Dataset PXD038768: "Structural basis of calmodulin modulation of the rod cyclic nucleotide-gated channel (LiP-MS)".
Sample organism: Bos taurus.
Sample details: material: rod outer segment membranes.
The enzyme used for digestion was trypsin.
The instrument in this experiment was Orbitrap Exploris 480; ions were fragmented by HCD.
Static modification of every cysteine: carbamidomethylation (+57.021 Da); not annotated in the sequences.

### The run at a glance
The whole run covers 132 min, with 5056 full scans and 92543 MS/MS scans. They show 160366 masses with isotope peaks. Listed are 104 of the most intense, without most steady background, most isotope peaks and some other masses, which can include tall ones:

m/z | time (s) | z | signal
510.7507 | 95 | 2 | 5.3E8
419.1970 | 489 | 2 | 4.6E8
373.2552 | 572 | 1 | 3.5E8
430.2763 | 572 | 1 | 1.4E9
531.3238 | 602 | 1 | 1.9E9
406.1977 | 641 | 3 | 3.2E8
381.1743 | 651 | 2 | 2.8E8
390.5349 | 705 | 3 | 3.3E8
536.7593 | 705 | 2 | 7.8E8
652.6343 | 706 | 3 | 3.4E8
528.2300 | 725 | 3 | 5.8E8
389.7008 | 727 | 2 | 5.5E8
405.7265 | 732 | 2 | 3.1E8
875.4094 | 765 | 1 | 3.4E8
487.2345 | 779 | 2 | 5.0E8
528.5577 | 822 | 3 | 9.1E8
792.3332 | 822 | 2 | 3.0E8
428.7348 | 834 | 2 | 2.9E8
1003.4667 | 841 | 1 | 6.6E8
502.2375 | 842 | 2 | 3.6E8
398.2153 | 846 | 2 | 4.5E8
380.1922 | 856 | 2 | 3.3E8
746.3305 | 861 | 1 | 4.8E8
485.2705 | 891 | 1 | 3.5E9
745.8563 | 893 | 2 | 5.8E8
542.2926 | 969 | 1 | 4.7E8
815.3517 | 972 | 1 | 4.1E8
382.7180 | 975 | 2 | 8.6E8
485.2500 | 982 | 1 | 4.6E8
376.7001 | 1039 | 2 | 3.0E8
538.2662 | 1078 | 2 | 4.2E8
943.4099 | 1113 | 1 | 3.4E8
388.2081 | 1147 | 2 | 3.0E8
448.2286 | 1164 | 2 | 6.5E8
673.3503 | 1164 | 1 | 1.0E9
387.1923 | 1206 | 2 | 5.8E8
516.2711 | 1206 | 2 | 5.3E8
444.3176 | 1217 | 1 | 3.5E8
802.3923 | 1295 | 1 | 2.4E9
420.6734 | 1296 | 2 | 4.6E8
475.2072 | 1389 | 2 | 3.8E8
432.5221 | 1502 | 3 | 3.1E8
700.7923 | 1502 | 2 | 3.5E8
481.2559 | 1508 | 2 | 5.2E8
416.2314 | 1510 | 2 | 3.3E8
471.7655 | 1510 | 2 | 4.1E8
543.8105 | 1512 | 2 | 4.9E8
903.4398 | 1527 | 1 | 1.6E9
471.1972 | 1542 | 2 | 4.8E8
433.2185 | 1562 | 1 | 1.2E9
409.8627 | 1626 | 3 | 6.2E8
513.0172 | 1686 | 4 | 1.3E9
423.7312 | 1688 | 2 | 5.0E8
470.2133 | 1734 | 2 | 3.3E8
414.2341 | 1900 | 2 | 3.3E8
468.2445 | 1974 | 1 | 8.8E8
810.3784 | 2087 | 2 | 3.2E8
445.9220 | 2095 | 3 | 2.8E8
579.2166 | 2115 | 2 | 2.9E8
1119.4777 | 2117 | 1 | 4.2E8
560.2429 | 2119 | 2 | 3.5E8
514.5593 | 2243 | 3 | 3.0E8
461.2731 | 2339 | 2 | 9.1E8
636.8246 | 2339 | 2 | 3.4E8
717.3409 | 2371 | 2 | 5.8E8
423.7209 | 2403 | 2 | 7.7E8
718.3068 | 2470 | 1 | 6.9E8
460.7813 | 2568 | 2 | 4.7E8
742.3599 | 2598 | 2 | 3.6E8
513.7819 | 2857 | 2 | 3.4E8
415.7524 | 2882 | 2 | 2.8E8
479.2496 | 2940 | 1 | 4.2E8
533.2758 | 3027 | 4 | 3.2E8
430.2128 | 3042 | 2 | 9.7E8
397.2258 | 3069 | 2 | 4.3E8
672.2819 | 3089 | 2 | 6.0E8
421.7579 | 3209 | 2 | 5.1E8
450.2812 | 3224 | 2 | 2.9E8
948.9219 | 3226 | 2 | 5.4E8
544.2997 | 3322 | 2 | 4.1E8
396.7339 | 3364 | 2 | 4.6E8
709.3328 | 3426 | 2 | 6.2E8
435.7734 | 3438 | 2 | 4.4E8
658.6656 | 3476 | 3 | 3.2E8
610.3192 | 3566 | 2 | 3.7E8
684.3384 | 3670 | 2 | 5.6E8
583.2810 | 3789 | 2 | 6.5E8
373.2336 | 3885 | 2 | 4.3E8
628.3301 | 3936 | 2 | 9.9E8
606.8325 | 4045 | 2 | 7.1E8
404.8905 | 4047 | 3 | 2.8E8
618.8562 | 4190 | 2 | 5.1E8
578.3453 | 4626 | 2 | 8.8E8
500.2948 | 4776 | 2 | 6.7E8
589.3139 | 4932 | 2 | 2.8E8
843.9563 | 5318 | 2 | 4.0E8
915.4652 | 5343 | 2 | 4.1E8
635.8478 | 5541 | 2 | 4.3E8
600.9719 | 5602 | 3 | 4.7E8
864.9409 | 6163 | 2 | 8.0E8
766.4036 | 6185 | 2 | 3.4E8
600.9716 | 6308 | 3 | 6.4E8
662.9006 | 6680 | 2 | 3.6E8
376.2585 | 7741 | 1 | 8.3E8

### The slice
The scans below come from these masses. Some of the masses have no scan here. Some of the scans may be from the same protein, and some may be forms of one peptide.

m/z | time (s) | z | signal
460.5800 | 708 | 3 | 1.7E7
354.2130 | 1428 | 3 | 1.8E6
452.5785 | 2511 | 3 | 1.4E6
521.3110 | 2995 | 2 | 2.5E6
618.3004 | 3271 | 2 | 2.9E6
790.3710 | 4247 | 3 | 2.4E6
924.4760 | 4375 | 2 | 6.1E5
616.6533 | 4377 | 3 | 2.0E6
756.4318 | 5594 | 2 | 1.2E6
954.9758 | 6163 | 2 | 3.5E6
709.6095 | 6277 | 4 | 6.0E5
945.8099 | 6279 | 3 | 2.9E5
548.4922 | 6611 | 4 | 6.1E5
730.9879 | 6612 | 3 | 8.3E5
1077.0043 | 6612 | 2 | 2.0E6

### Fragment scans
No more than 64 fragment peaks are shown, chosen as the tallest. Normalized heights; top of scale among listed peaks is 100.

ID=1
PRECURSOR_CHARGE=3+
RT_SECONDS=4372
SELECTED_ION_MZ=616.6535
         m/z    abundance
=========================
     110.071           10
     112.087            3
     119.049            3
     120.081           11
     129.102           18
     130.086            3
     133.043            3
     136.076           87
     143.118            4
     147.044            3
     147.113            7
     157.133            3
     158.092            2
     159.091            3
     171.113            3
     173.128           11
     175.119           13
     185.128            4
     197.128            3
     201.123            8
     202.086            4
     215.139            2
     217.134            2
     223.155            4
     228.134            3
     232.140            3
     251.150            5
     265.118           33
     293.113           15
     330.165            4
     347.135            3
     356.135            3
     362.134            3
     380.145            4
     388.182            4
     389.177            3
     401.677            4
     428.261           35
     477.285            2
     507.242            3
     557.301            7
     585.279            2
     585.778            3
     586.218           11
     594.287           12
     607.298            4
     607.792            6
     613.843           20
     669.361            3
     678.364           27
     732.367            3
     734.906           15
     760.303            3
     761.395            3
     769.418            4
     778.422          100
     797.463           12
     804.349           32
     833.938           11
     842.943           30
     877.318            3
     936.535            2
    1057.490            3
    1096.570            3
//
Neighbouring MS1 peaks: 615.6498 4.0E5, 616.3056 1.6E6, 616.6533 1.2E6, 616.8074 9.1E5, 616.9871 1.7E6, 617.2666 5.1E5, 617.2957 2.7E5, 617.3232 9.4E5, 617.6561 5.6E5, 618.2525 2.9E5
Labelled peaks: 175.119 y1 +R; 232.140 y2 +G; 797.463 y7; 477.285 y8^2+ +R; 557.301 y9^2+ +C; 613.843 y10^2+ +L; 678.364 y11^2+ +E; 734.906 y12^2+ +L; 778.422 y13^2+ +S; 842.943 y14^2+ +E; 293.113 b2 +YE; 380.145 b3 +S; 158.092 y1-17; 936.535 y8-17; 1096.570 y9-17; 669.361 y11-18^2+; 769.418 y13-18^2+; 833.938 y14-18^2+; 362.134 b3-18; 265.118 a2; 173.128 int(SL-28); 197.128 int(PV); 201.123 int(SL); 330.165 int(ESL); 112.087 imm R-17; 133.043 imm C(cam); 136.076 imm Y
Proposed peptides:
- YESLELCRPVLQQGR | 99%

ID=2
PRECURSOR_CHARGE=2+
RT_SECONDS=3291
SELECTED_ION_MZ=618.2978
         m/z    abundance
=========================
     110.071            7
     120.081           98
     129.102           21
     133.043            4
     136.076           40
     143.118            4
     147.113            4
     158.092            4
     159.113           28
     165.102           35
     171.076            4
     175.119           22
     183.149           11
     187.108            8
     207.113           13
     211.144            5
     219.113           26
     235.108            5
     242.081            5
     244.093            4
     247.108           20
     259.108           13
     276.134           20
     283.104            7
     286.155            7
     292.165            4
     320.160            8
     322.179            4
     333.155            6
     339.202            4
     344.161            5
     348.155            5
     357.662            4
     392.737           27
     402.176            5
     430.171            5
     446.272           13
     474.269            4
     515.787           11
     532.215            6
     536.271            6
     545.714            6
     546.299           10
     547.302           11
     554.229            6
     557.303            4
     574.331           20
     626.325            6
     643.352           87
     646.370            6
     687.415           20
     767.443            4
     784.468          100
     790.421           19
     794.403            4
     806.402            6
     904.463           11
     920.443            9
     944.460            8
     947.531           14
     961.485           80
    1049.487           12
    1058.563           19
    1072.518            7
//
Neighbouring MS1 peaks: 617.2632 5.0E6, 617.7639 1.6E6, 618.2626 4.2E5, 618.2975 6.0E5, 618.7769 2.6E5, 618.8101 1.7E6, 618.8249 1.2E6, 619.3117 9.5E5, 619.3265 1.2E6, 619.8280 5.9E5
Labelled peaks: 175.119 y1 +R; 547.302 y4 +CIV; 646.370 y5 +V; 806.402 y6 +C; 920.443 y7 +N; 1049.487 y8 +E; 187.108 b2 +SV; 158.092 y1-17; 159.113 a2; 133.043 imm C(cam)
Proposed peptides:
- SVENCVCIVR | 90%

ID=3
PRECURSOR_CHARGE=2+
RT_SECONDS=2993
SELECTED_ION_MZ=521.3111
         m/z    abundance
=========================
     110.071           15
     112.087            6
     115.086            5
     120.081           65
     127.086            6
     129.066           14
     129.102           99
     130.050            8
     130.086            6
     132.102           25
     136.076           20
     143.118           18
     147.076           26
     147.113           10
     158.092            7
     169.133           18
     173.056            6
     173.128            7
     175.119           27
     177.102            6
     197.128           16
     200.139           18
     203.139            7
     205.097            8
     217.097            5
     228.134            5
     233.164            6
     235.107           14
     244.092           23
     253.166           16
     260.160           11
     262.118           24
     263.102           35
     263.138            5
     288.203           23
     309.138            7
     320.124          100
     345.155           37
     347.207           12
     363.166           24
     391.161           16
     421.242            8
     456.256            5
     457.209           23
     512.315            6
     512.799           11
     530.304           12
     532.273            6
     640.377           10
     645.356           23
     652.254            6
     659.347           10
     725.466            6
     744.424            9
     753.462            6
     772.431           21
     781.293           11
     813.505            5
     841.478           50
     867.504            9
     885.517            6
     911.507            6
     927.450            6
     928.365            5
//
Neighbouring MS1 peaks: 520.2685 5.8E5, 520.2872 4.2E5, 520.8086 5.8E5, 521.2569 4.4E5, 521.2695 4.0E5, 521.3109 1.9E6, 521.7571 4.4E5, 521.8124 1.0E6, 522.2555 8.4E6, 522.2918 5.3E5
Labelled peaks: 175.119 y1 +R; 530.304 y4 +QVQ; 659.347 y5 +E; 772.431 y6 +L; 885.517 y7 +L; 512.315 b4; 640.377 b5 +Q; 867.504 b7 +VQ; 158.092 y1-17; 253.166 b2-17; 512.799 precursor-17^2+; 112.087 imm R-17
Proposed peptides:
- RLLEQVQR | 70%
- RLLAEGINR | 20%
Likely interfering peptide: AKPVLEDLR/2 at m/z 520.81, with 200.139 b2; 288.203 y2; 532.273 y4; 645.356 y5; 744.424 y6; 841.478 y7

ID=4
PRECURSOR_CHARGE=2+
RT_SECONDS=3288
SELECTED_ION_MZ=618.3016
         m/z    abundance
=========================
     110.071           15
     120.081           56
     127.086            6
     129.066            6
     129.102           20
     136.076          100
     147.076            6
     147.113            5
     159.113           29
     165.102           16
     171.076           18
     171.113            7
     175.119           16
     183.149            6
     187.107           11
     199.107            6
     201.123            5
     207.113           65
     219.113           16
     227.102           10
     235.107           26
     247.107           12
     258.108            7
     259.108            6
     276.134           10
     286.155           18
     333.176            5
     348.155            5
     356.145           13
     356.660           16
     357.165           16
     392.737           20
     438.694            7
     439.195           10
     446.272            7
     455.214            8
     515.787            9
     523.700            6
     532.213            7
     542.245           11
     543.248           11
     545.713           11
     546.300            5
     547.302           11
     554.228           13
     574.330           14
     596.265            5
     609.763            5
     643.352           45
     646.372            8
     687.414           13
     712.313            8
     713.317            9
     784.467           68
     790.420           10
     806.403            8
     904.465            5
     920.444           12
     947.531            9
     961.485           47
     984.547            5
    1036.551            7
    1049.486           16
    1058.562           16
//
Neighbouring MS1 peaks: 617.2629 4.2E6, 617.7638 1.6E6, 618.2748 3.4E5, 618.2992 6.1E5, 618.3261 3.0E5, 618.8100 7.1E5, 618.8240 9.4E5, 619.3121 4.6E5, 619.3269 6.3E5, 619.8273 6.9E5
The same precursor as scan 2 and at about the same time. Recurring here: that scan's b2, y1, y4, y5, y6, y7 and y8.
Labelled peaks: 175.119 y1 +R; 547.302 y4 +CIV; 646.372 y5 +V; 806.403 y6 +C; 920.444 y7 +N; 1049.486 y8 +E; 187.107 b2 +SV; 159.113 a2
Proposed peptides:
- SVENCVCIVR | 90%

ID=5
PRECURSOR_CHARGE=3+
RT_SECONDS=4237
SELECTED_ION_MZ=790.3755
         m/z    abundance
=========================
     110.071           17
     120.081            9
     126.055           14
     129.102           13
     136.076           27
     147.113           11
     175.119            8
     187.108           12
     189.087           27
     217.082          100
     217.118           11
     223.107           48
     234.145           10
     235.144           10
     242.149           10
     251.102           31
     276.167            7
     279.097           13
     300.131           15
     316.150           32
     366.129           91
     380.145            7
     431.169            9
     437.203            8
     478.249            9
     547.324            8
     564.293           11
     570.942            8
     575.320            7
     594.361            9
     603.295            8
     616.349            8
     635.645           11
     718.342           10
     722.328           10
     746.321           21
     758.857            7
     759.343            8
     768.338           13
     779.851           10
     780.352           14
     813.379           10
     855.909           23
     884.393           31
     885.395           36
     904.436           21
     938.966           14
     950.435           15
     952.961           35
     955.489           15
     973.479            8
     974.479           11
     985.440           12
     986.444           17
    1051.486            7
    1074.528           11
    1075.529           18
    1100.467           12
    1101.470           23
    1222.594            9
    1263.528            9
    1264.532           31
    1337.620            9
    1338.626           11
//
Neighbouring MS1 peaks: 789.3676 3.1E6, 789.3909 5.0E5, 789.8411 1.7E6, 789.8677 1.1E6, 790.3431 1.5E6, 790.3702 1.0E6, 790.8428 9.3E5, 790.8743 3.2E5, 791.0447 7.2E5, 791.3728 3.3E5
Labelled peaks: 147.113 y1 +K; 234.145 y2 +S; 758.857 y13^2+; 855.909 y15^2+ +PP; 904.436 y16^2+ +P; 952.961 y17^2+ +P; 251.102 b2 +SY; 366.129 b3 +D; 129.102 y1-18; 217.118 y2-17; 223.107 a2; 110.071 imm H; 136.076 imm Y
Proposed peptides:
- SYDVPPPPMEPDHPVYSNISK | 40%

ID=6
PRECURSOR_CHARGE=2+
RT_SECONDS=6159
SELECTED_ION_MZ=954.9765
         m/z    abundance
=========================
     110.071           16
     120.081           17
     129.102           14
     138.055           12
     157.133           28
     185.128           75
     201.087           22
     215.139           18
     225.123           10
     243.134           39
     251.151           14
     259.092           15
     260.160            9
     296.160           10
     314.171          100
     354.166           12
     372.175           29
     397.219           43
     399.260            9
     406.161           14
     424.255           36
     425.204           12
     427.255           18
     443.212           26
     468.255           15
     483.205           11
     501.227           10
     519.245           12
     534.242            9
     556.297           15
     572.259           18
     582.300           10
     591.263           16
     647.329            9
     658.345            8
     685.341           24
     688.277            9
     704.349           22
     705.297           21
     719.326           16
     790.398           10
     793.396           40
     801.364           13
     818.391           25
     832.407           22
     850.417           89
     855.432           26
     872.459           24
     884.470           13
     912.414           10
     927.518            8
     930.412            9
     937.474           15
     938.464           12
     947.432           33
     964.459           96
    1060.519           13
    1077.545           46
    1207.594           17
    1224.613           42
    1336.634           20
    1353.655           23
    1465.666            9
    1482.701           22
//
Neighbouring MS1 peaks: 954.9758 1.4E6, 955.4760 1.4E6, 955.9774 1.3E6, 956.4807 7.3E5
Labelled peaks: 260.160 y2 +IQ; 397.219 y3 +H; 468.255 y4 +A; 582.300 y5 +N; 793.396 y7 +PN; 850.417 y8 +G; 964.459 y9 +N; 1077.545 y10 +I; 1224.613 y11 +F; 1353.655 y12 +E; 1482.701 y13 +E; 185.128 b2 +LA; 314.171 b3 +E; 427.255 b4 +L; 556.297 b5 +E; 685.341 b6 +E; 832.407 b7 +F; 243.134 y2-17; 947.432 y9-17; 1060.519 y10-17; 1207.594 y11-17; 1336.634 y12-17; 1465.666 y13-17; 296.160 b3-18; 157.133 a2; 399.260 a4; 201.087 int(AE); 251.151 int(HI); 259.092 int(EE); 354.166 int(ELE-18); 372.175 int(ELE); 406.161 int(EEF); 443.212 int(AELE); 519.245 int(LEEF); 534.242 int(PNNAH); 647.329 int(PNNAHI); 110.071 imm H; 120.081 imm F
Proposed peptides:
- LAELEEFINGPNNAHIQ | 99%

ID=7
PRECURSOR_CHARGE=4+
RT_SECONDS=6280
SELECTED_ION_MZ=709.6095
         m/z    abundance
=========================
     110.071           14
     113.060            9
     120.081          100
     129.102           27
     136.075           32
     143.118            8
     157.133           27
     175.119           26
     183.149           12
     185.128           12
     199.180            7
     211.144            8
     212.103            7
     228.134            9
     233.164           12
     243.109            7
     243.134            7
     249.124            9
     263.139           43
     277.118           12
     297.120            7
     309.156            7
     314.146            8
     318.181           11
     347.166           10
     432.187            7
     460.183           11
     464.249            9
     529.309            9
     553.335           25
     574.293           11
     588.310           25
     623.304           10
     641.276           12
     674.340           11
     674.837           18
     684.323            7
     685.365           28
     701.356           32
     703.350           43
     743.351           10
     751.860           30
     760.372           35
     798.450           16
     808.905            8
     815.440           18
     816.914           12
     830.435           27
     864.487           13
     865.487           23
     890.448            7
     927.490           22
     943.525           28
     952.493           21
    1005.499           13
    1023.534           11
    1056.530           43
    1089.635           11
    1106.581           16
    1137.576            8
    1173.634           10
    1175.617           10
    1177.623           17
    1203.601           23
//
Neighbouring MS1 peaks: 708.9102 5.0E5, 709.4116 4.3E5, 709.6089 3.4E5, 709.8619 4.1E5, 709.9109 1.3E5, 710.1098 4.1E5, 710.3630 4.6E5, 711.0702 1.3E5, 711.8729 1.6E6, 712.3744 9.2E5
Labelled peaks: 175.119 y1 +R; 347.166 y3 +GD; 574.293 y5 +QV; 815.440 y7 +IQ; 952.493 y8 +H; 1023.534 y9 +A; 1137.576 y10 +N; 674.837 y12^2+ +PN; 703.350 y13^2+ +G; 760.372 y14^2+ +N; 816.914 y15^2+ +I; 890.448 y16^2+ +F; 685.365 b6; 798.450 b7 +L; 927.490 b8 +E; 464.249 b8^2+; 1056.530 b9 +E; 1203.601 b10 +F; 674.340 b18^3+; 751.860 y14-17^2+; 157.133 int(LA-28); 185.128 int(LA); 212.103 int(PN); 228.134 int(IN); 243.134 int(EL); 249.124 int(EF-28); 277.118 int(EF); 110.071 imm H; 120.081 imm F
Proposed peptides:
- TNRLAELEEFINGPNNAHIQQVGDR | 99%

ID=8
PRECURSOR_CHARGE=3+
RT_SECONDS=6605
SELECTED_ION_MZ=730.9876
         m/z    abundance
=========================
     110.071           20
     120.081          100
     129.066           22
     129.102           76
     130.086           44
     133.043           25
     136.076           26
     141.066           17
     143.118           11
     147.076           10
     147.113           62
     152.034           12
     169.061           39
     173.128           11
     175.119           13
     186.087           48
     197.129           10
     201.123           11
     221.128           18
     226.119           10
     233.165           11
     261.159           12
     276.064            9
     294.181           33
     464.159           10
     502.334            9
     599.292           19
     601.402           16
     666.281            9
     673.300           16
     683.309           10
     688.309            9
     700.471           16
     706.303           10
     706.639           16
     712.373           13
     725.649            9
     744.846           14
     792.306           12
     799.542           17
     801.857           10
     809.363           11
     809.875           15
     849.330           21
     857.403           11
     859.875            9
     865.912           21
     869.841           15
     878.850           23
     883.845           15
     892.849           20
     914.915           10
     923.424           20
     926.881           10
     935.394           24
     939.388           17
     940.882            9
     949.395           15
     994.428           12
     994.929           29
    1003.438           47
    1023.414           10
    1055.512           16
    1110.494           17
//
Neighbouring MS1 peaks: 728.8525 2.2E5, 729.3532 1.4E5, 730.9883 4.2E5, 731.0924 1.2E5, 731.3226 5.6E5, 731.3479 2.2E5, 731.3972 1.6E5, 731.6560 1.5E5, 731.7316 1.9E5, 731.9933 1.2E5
Labelled peaks: 147.113 y1 +K; 294.181 y2 +F; 688.309 y11^2+; 744.846 y12^2+ +L; 809.363 y13^2+ +E; 865.912 y14^2+ +L; 923.424 y15^2+ +D; 1003.438 y16^2+ +C; 186.087 b2 +GQ; 129.102 y1-18; 130.086 y1-17; 857.403 y14-17^2+; 914.915 y15-17^2+; 994.428 y16-18^2+; 994.929 y16-17^2+; 169.061 b2-17; 173.128 int(SL-28); 201.123 int(SL); 233.165 int(LF-28); 261.159 int(LF); 276.064 int(CD); 120.081 imm F; 133.043 imm C(cam)
Proposed peptides:
- GQCDLELINVCNENSLFK plus a calcium ion in place of two protons (+37.947 Da), site not determined | 40%

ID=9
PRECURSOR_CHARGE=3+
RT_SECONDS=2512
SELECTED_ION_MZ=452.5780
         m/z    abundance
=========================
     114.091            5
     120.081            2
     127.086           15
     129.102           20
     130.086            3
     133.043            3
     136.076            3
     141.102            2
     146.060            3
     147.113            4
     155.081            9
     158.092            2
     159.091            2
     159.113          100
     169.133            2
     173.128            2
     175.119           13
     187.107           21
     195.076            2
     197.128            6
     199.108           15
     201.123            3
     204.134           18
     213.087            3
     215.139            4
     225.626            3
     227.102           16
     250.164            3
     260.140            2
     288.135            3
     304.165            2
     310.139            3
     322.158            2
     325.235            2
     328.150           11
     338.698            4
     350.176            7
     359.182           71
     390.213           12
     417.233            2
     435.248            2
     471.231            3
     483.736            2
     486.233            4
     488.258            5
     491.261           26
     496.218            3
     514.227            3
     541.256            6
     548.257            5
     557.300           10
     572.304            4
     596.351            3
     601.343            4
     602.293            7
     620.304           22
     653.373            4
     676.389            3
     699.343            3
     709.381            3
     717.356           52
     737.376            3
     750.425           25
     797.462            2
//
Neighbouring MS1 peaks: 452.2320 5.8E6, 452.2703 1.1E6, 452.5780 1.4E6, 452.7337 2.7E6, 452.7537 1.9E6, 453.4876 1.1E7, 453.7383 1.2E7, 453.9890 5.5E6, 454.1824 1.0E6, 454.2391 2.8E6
Relative to scan 1, this peptide measures about 492.23 Da lighter. Recurring here: that scan's y1, y7 and y9^2+.
Labelled peaks: 175.119 y1 +R; 488.258 y4 +QQG; 601.343 y5 +L; 797.462 y7 +PV; 557.300 y9^2+ +CR; 158.092 y1-17; 471.231 y4-17; 541.256 b4-18; 737.376 b6-18; 215.139 a2; 133.043 imm C(cam)
Proposed peptides:
- ELCRPVLQQGR | 85%

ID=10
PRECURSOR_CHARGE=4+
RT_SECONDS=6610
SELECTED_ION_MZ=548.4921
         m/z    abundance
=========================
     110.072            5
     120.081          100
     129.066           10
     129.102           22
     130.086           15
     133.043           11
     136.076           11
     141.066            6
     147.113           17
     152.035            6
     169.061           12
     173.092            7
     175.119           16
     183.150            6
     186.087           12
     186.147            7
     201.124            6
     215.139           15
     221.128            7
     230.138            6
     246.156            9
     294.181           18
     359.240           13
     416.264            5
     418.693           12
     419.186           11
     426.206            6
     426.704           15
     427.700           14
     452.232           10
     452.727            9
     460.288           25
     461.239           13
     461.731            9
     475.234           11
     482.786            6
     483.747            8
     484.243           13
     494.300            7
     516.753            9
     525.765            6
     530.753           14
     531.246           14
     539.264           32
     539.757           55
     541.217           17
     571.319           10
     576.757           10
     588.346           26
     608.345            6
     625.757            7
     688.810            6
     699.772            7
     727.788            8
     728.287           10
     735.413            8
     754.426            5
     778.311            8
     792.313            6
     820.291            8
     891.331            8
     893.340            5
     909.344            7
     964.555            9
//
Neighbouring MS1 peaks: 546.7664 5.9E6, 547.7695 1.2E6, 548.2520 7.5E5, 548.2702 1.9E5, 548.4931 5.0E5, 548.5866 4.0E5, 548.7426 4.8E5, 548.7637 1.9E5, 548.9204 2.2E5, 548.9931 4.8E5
Labelled peaks: 147.113 y1 +K; 294.181 y2 +F; 494.300 y4 +SL; 608.345 y5 +N; 186.087 b2 +GQ; 129.102 y1-18; 130.086 y1-17; 169.061 b2-17; 120.081 imm F; 133.043 imm C(cam)
Proposed peptides:
- GQCDLELINVCNENSLFK + a calcium ion in place of two protons (+37.947 Da) (site open) | 40%

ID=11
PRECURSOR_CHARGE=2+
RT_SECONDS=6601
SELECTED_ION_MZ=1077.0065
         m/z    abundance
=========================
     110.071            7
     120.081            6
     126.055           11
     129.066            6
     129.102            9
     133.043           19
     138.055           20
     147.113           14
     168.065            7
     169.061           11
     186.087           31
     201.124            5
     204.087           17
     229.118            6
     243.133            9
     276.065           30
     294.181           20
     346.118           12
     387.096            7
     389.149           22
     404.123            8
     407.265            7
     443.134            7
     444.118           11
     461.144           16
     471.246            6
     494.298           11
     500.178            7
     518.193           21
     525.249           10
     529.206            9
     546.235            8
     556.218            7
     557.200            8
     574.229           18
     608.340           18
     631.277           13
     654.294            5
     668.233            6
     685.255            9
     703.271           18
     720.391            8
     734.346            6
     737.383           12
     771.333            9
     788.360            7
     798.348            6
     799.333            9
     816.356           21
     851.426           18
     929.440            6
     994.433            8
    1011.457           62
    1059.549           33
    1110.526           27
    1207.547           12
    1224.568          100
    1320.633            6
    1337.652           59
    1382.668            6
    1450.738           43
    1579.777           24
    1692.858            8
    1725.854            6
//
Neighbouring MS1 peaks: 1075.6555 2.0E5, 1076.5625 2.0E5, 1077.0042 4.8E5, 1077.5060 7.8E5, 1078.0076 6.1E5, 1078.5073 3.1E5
Labelled peaks: 147.113 y1 +K; 294.181 y2 +F; 407.265 y3 +L; 494.298 y4 +S; 608.340 y5 +N; 737.383 y6 +E; 851.426 y7 +N; 1011.457 y8 +C; 1110.526 y9 +V; 1224.568 y10 +N; 1337.652 y11 +I; 1450.738 y12 +L; 1579.777 y13 +E; 1692.858 y14 +L; 186.087 b2 +GQ; 346.118 b3 +C; 461.144 b4 +D; 574.229 b5 +L; 703.271 b6 +E; 816.356 b7 +L; 929.440 b8 +I; 129.102 y1-18; 994.433 y8-17; 1207.547 y10-17; 1320.633 y11-17; 169.061 b2-17; 443.134 b4-18; 444.118 b4-17; 556.218 b5-18; 557.200 b5-17; 685.255 b6-18; 798.348 b7-18; 799.333 b7-17; 546.235 a5; 788.360 a7; 201.124 int(SL); 229.118 int(DL); 243.133 int(LE); 276.065 int(CD); 389.149 int(CDL); 404.123 int(QCD); 471.246 int(DLEL); 518.193 int(CDLE); 120.081 imm F; 133.043 imm C(cam)
Proposed peptides:
- GQCDLELINVCNENSLFK | 99%

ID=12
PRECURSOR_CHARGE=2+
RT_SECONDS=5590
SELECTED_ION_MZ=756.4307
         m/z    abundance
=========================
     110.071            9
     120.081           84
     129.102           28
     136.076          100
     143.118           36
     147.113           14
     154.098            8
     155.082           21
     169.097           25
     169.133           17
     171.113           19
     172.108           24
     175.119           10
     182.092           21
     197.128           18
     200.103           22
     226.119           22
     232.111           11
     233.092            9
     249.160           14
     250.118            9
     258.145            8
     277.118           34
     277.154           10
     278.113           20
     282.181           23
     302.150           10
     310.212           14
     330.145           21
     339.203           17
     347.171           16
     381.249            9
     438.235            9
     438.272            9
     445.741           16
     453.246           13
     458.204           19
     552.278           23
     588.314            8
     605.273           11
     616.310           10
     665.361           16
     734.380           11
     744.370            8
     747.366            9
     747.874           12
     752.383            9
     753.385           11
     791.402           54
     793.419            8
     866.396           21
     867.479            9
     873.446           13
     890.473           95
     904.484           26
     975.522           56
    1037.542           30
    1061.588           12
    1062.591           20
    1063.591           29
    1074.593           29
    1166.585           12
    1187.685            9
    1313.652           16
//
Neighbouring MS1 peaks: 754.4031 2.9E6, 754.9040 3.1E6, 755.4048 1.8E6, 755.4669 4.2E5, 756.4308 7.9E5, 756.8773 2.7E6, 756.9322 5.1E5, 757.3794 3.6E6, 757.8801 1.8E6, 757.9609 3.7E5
Labelled peaks: 175.119 y1 +R; 734.380 y7; 791.402 y8 +G; 904.484 y9 +L; 975.522 y10 +A; 1074.593 y11 +V; 1187.685 y12 +L; 438.272 b5; 129.102 a2
Proposed peptides:
- GVPALVALGASSQSVR | 90%
Likely interfering peptide: QAFEFPQINYQK/2 at m/z 756.88, with 147.113 y1; 200.103 b2; 347.171 b3; 438.235 y3; 552.278 y4; 665.361 y5; 793.419 y6; 890.473 y7; 1037.542 y8; 1166.585 y9; 1313.652 y10

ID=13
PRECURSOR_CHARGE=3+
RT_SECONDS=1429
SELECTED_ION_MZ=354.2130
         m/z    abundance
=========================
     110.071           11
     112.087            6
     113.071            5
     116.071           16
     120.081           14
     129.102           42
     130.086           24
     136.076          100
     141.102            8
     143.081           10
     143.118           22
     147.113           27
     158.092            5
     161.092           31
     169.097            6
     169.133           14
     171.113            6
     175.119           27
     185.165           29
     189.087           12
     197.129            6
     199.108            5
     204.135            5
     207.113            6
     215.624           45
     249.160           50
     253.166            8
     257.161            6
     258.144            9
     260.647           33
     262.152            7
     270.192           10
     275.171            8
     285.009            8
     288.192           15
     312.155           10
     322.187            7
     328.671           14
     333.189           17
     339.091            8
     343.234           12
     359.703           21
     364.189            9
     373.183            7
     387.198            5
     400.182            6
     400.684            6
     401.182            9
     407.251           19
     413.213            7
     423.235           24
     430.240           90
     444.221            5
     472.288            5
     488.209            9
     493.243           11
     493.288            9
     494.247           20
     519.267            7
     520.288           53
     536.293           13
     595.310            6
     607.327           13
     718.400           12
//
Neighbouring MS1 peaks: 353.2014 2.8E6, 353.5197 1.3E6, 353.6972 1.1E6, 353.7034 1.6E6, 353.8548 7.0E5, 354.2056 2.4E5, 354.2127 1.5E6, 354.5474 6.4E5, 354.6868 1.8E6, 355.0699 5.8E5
Labelled peaks: 147.113 y1 +K; 343.234 y3 +PV; 270.192 b2 +LR; 407.251 b3 +H; 718.400 b6 +PVD; 359.703 b6^2+; 129.102 y1-18; 130.086 y1-17; 253.166 b2-17; 110.071 imm H; 112.087 imm R-17
Proposed peptides:
- LRHPVDPVK | 50%

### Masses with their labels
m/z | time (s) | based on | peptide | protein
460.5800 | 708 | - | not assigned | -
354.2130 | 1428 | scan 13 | LRHPVDPVK (uncertain) | ARVCF, if the peptide is right
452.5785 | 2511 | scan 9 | ELCRPVLQQGR | CLTC
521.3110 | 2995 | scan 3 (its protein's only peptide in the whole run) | RLLEQVQR (uncertain) | NLRP5, if the peptide is right (rests on one peptide)
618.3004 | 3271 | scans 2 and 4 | SVENCVCIVR | ARVCF
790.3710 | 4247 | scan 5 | SYDVPPPPMEPDHPVYSNISK (only a guess) | -
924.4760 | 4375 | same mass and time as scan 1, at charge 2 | YESLELCRPVLQQGR | CLTC
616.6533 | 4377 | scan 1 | YESLELCRPVLQQGR | CLTC
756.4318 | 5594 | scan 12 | GVPALVALGASSQSVR | ARVCF
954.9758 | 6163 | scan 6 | LAELEEFINGPNNAHIQ | CLTC
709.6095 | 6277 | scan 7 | TNRLAELEEFINGPNNAHIQQVGDR | CLTC
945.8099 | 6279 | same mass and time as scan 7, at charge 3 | TNRLAELEEFINGPNNAHIQQVGDR | CLTC
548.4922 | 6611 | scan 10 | GQCDLELINVCNENSLFK plus a calcium ion in place of two protons (+37.947 Da), site not determined (only a guess) | CLTC, if the peptide is right
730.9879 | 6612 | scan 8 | GQCDLELINVCNENSLFK and a calcium ion in place of two protons (+37.947 Da), position not fixed by the fragments (only a guess) | CLTC, if the peptide is right
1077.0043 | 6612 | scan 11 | GQCDLELINVCNENSLFK | CLTC

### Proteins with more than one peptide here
- Scans 1, 6, 7, 9 and 11: 5 peptides of Clathrin heavy chain 1 (CLTC, P49951). These scans cover residues 430-444, 924-941 and 1180-1204 of its 1675 residues. Scans 8 and 10 may belong here too.
- Scans 2, 4 and 12: 2 peptides of ARVCF delta catenin family member (ARVCF, A0A3Q1LPQ8). These scans cover residues 577-586 and 812-827 of its 972 residues. Scan 13 may belong here too.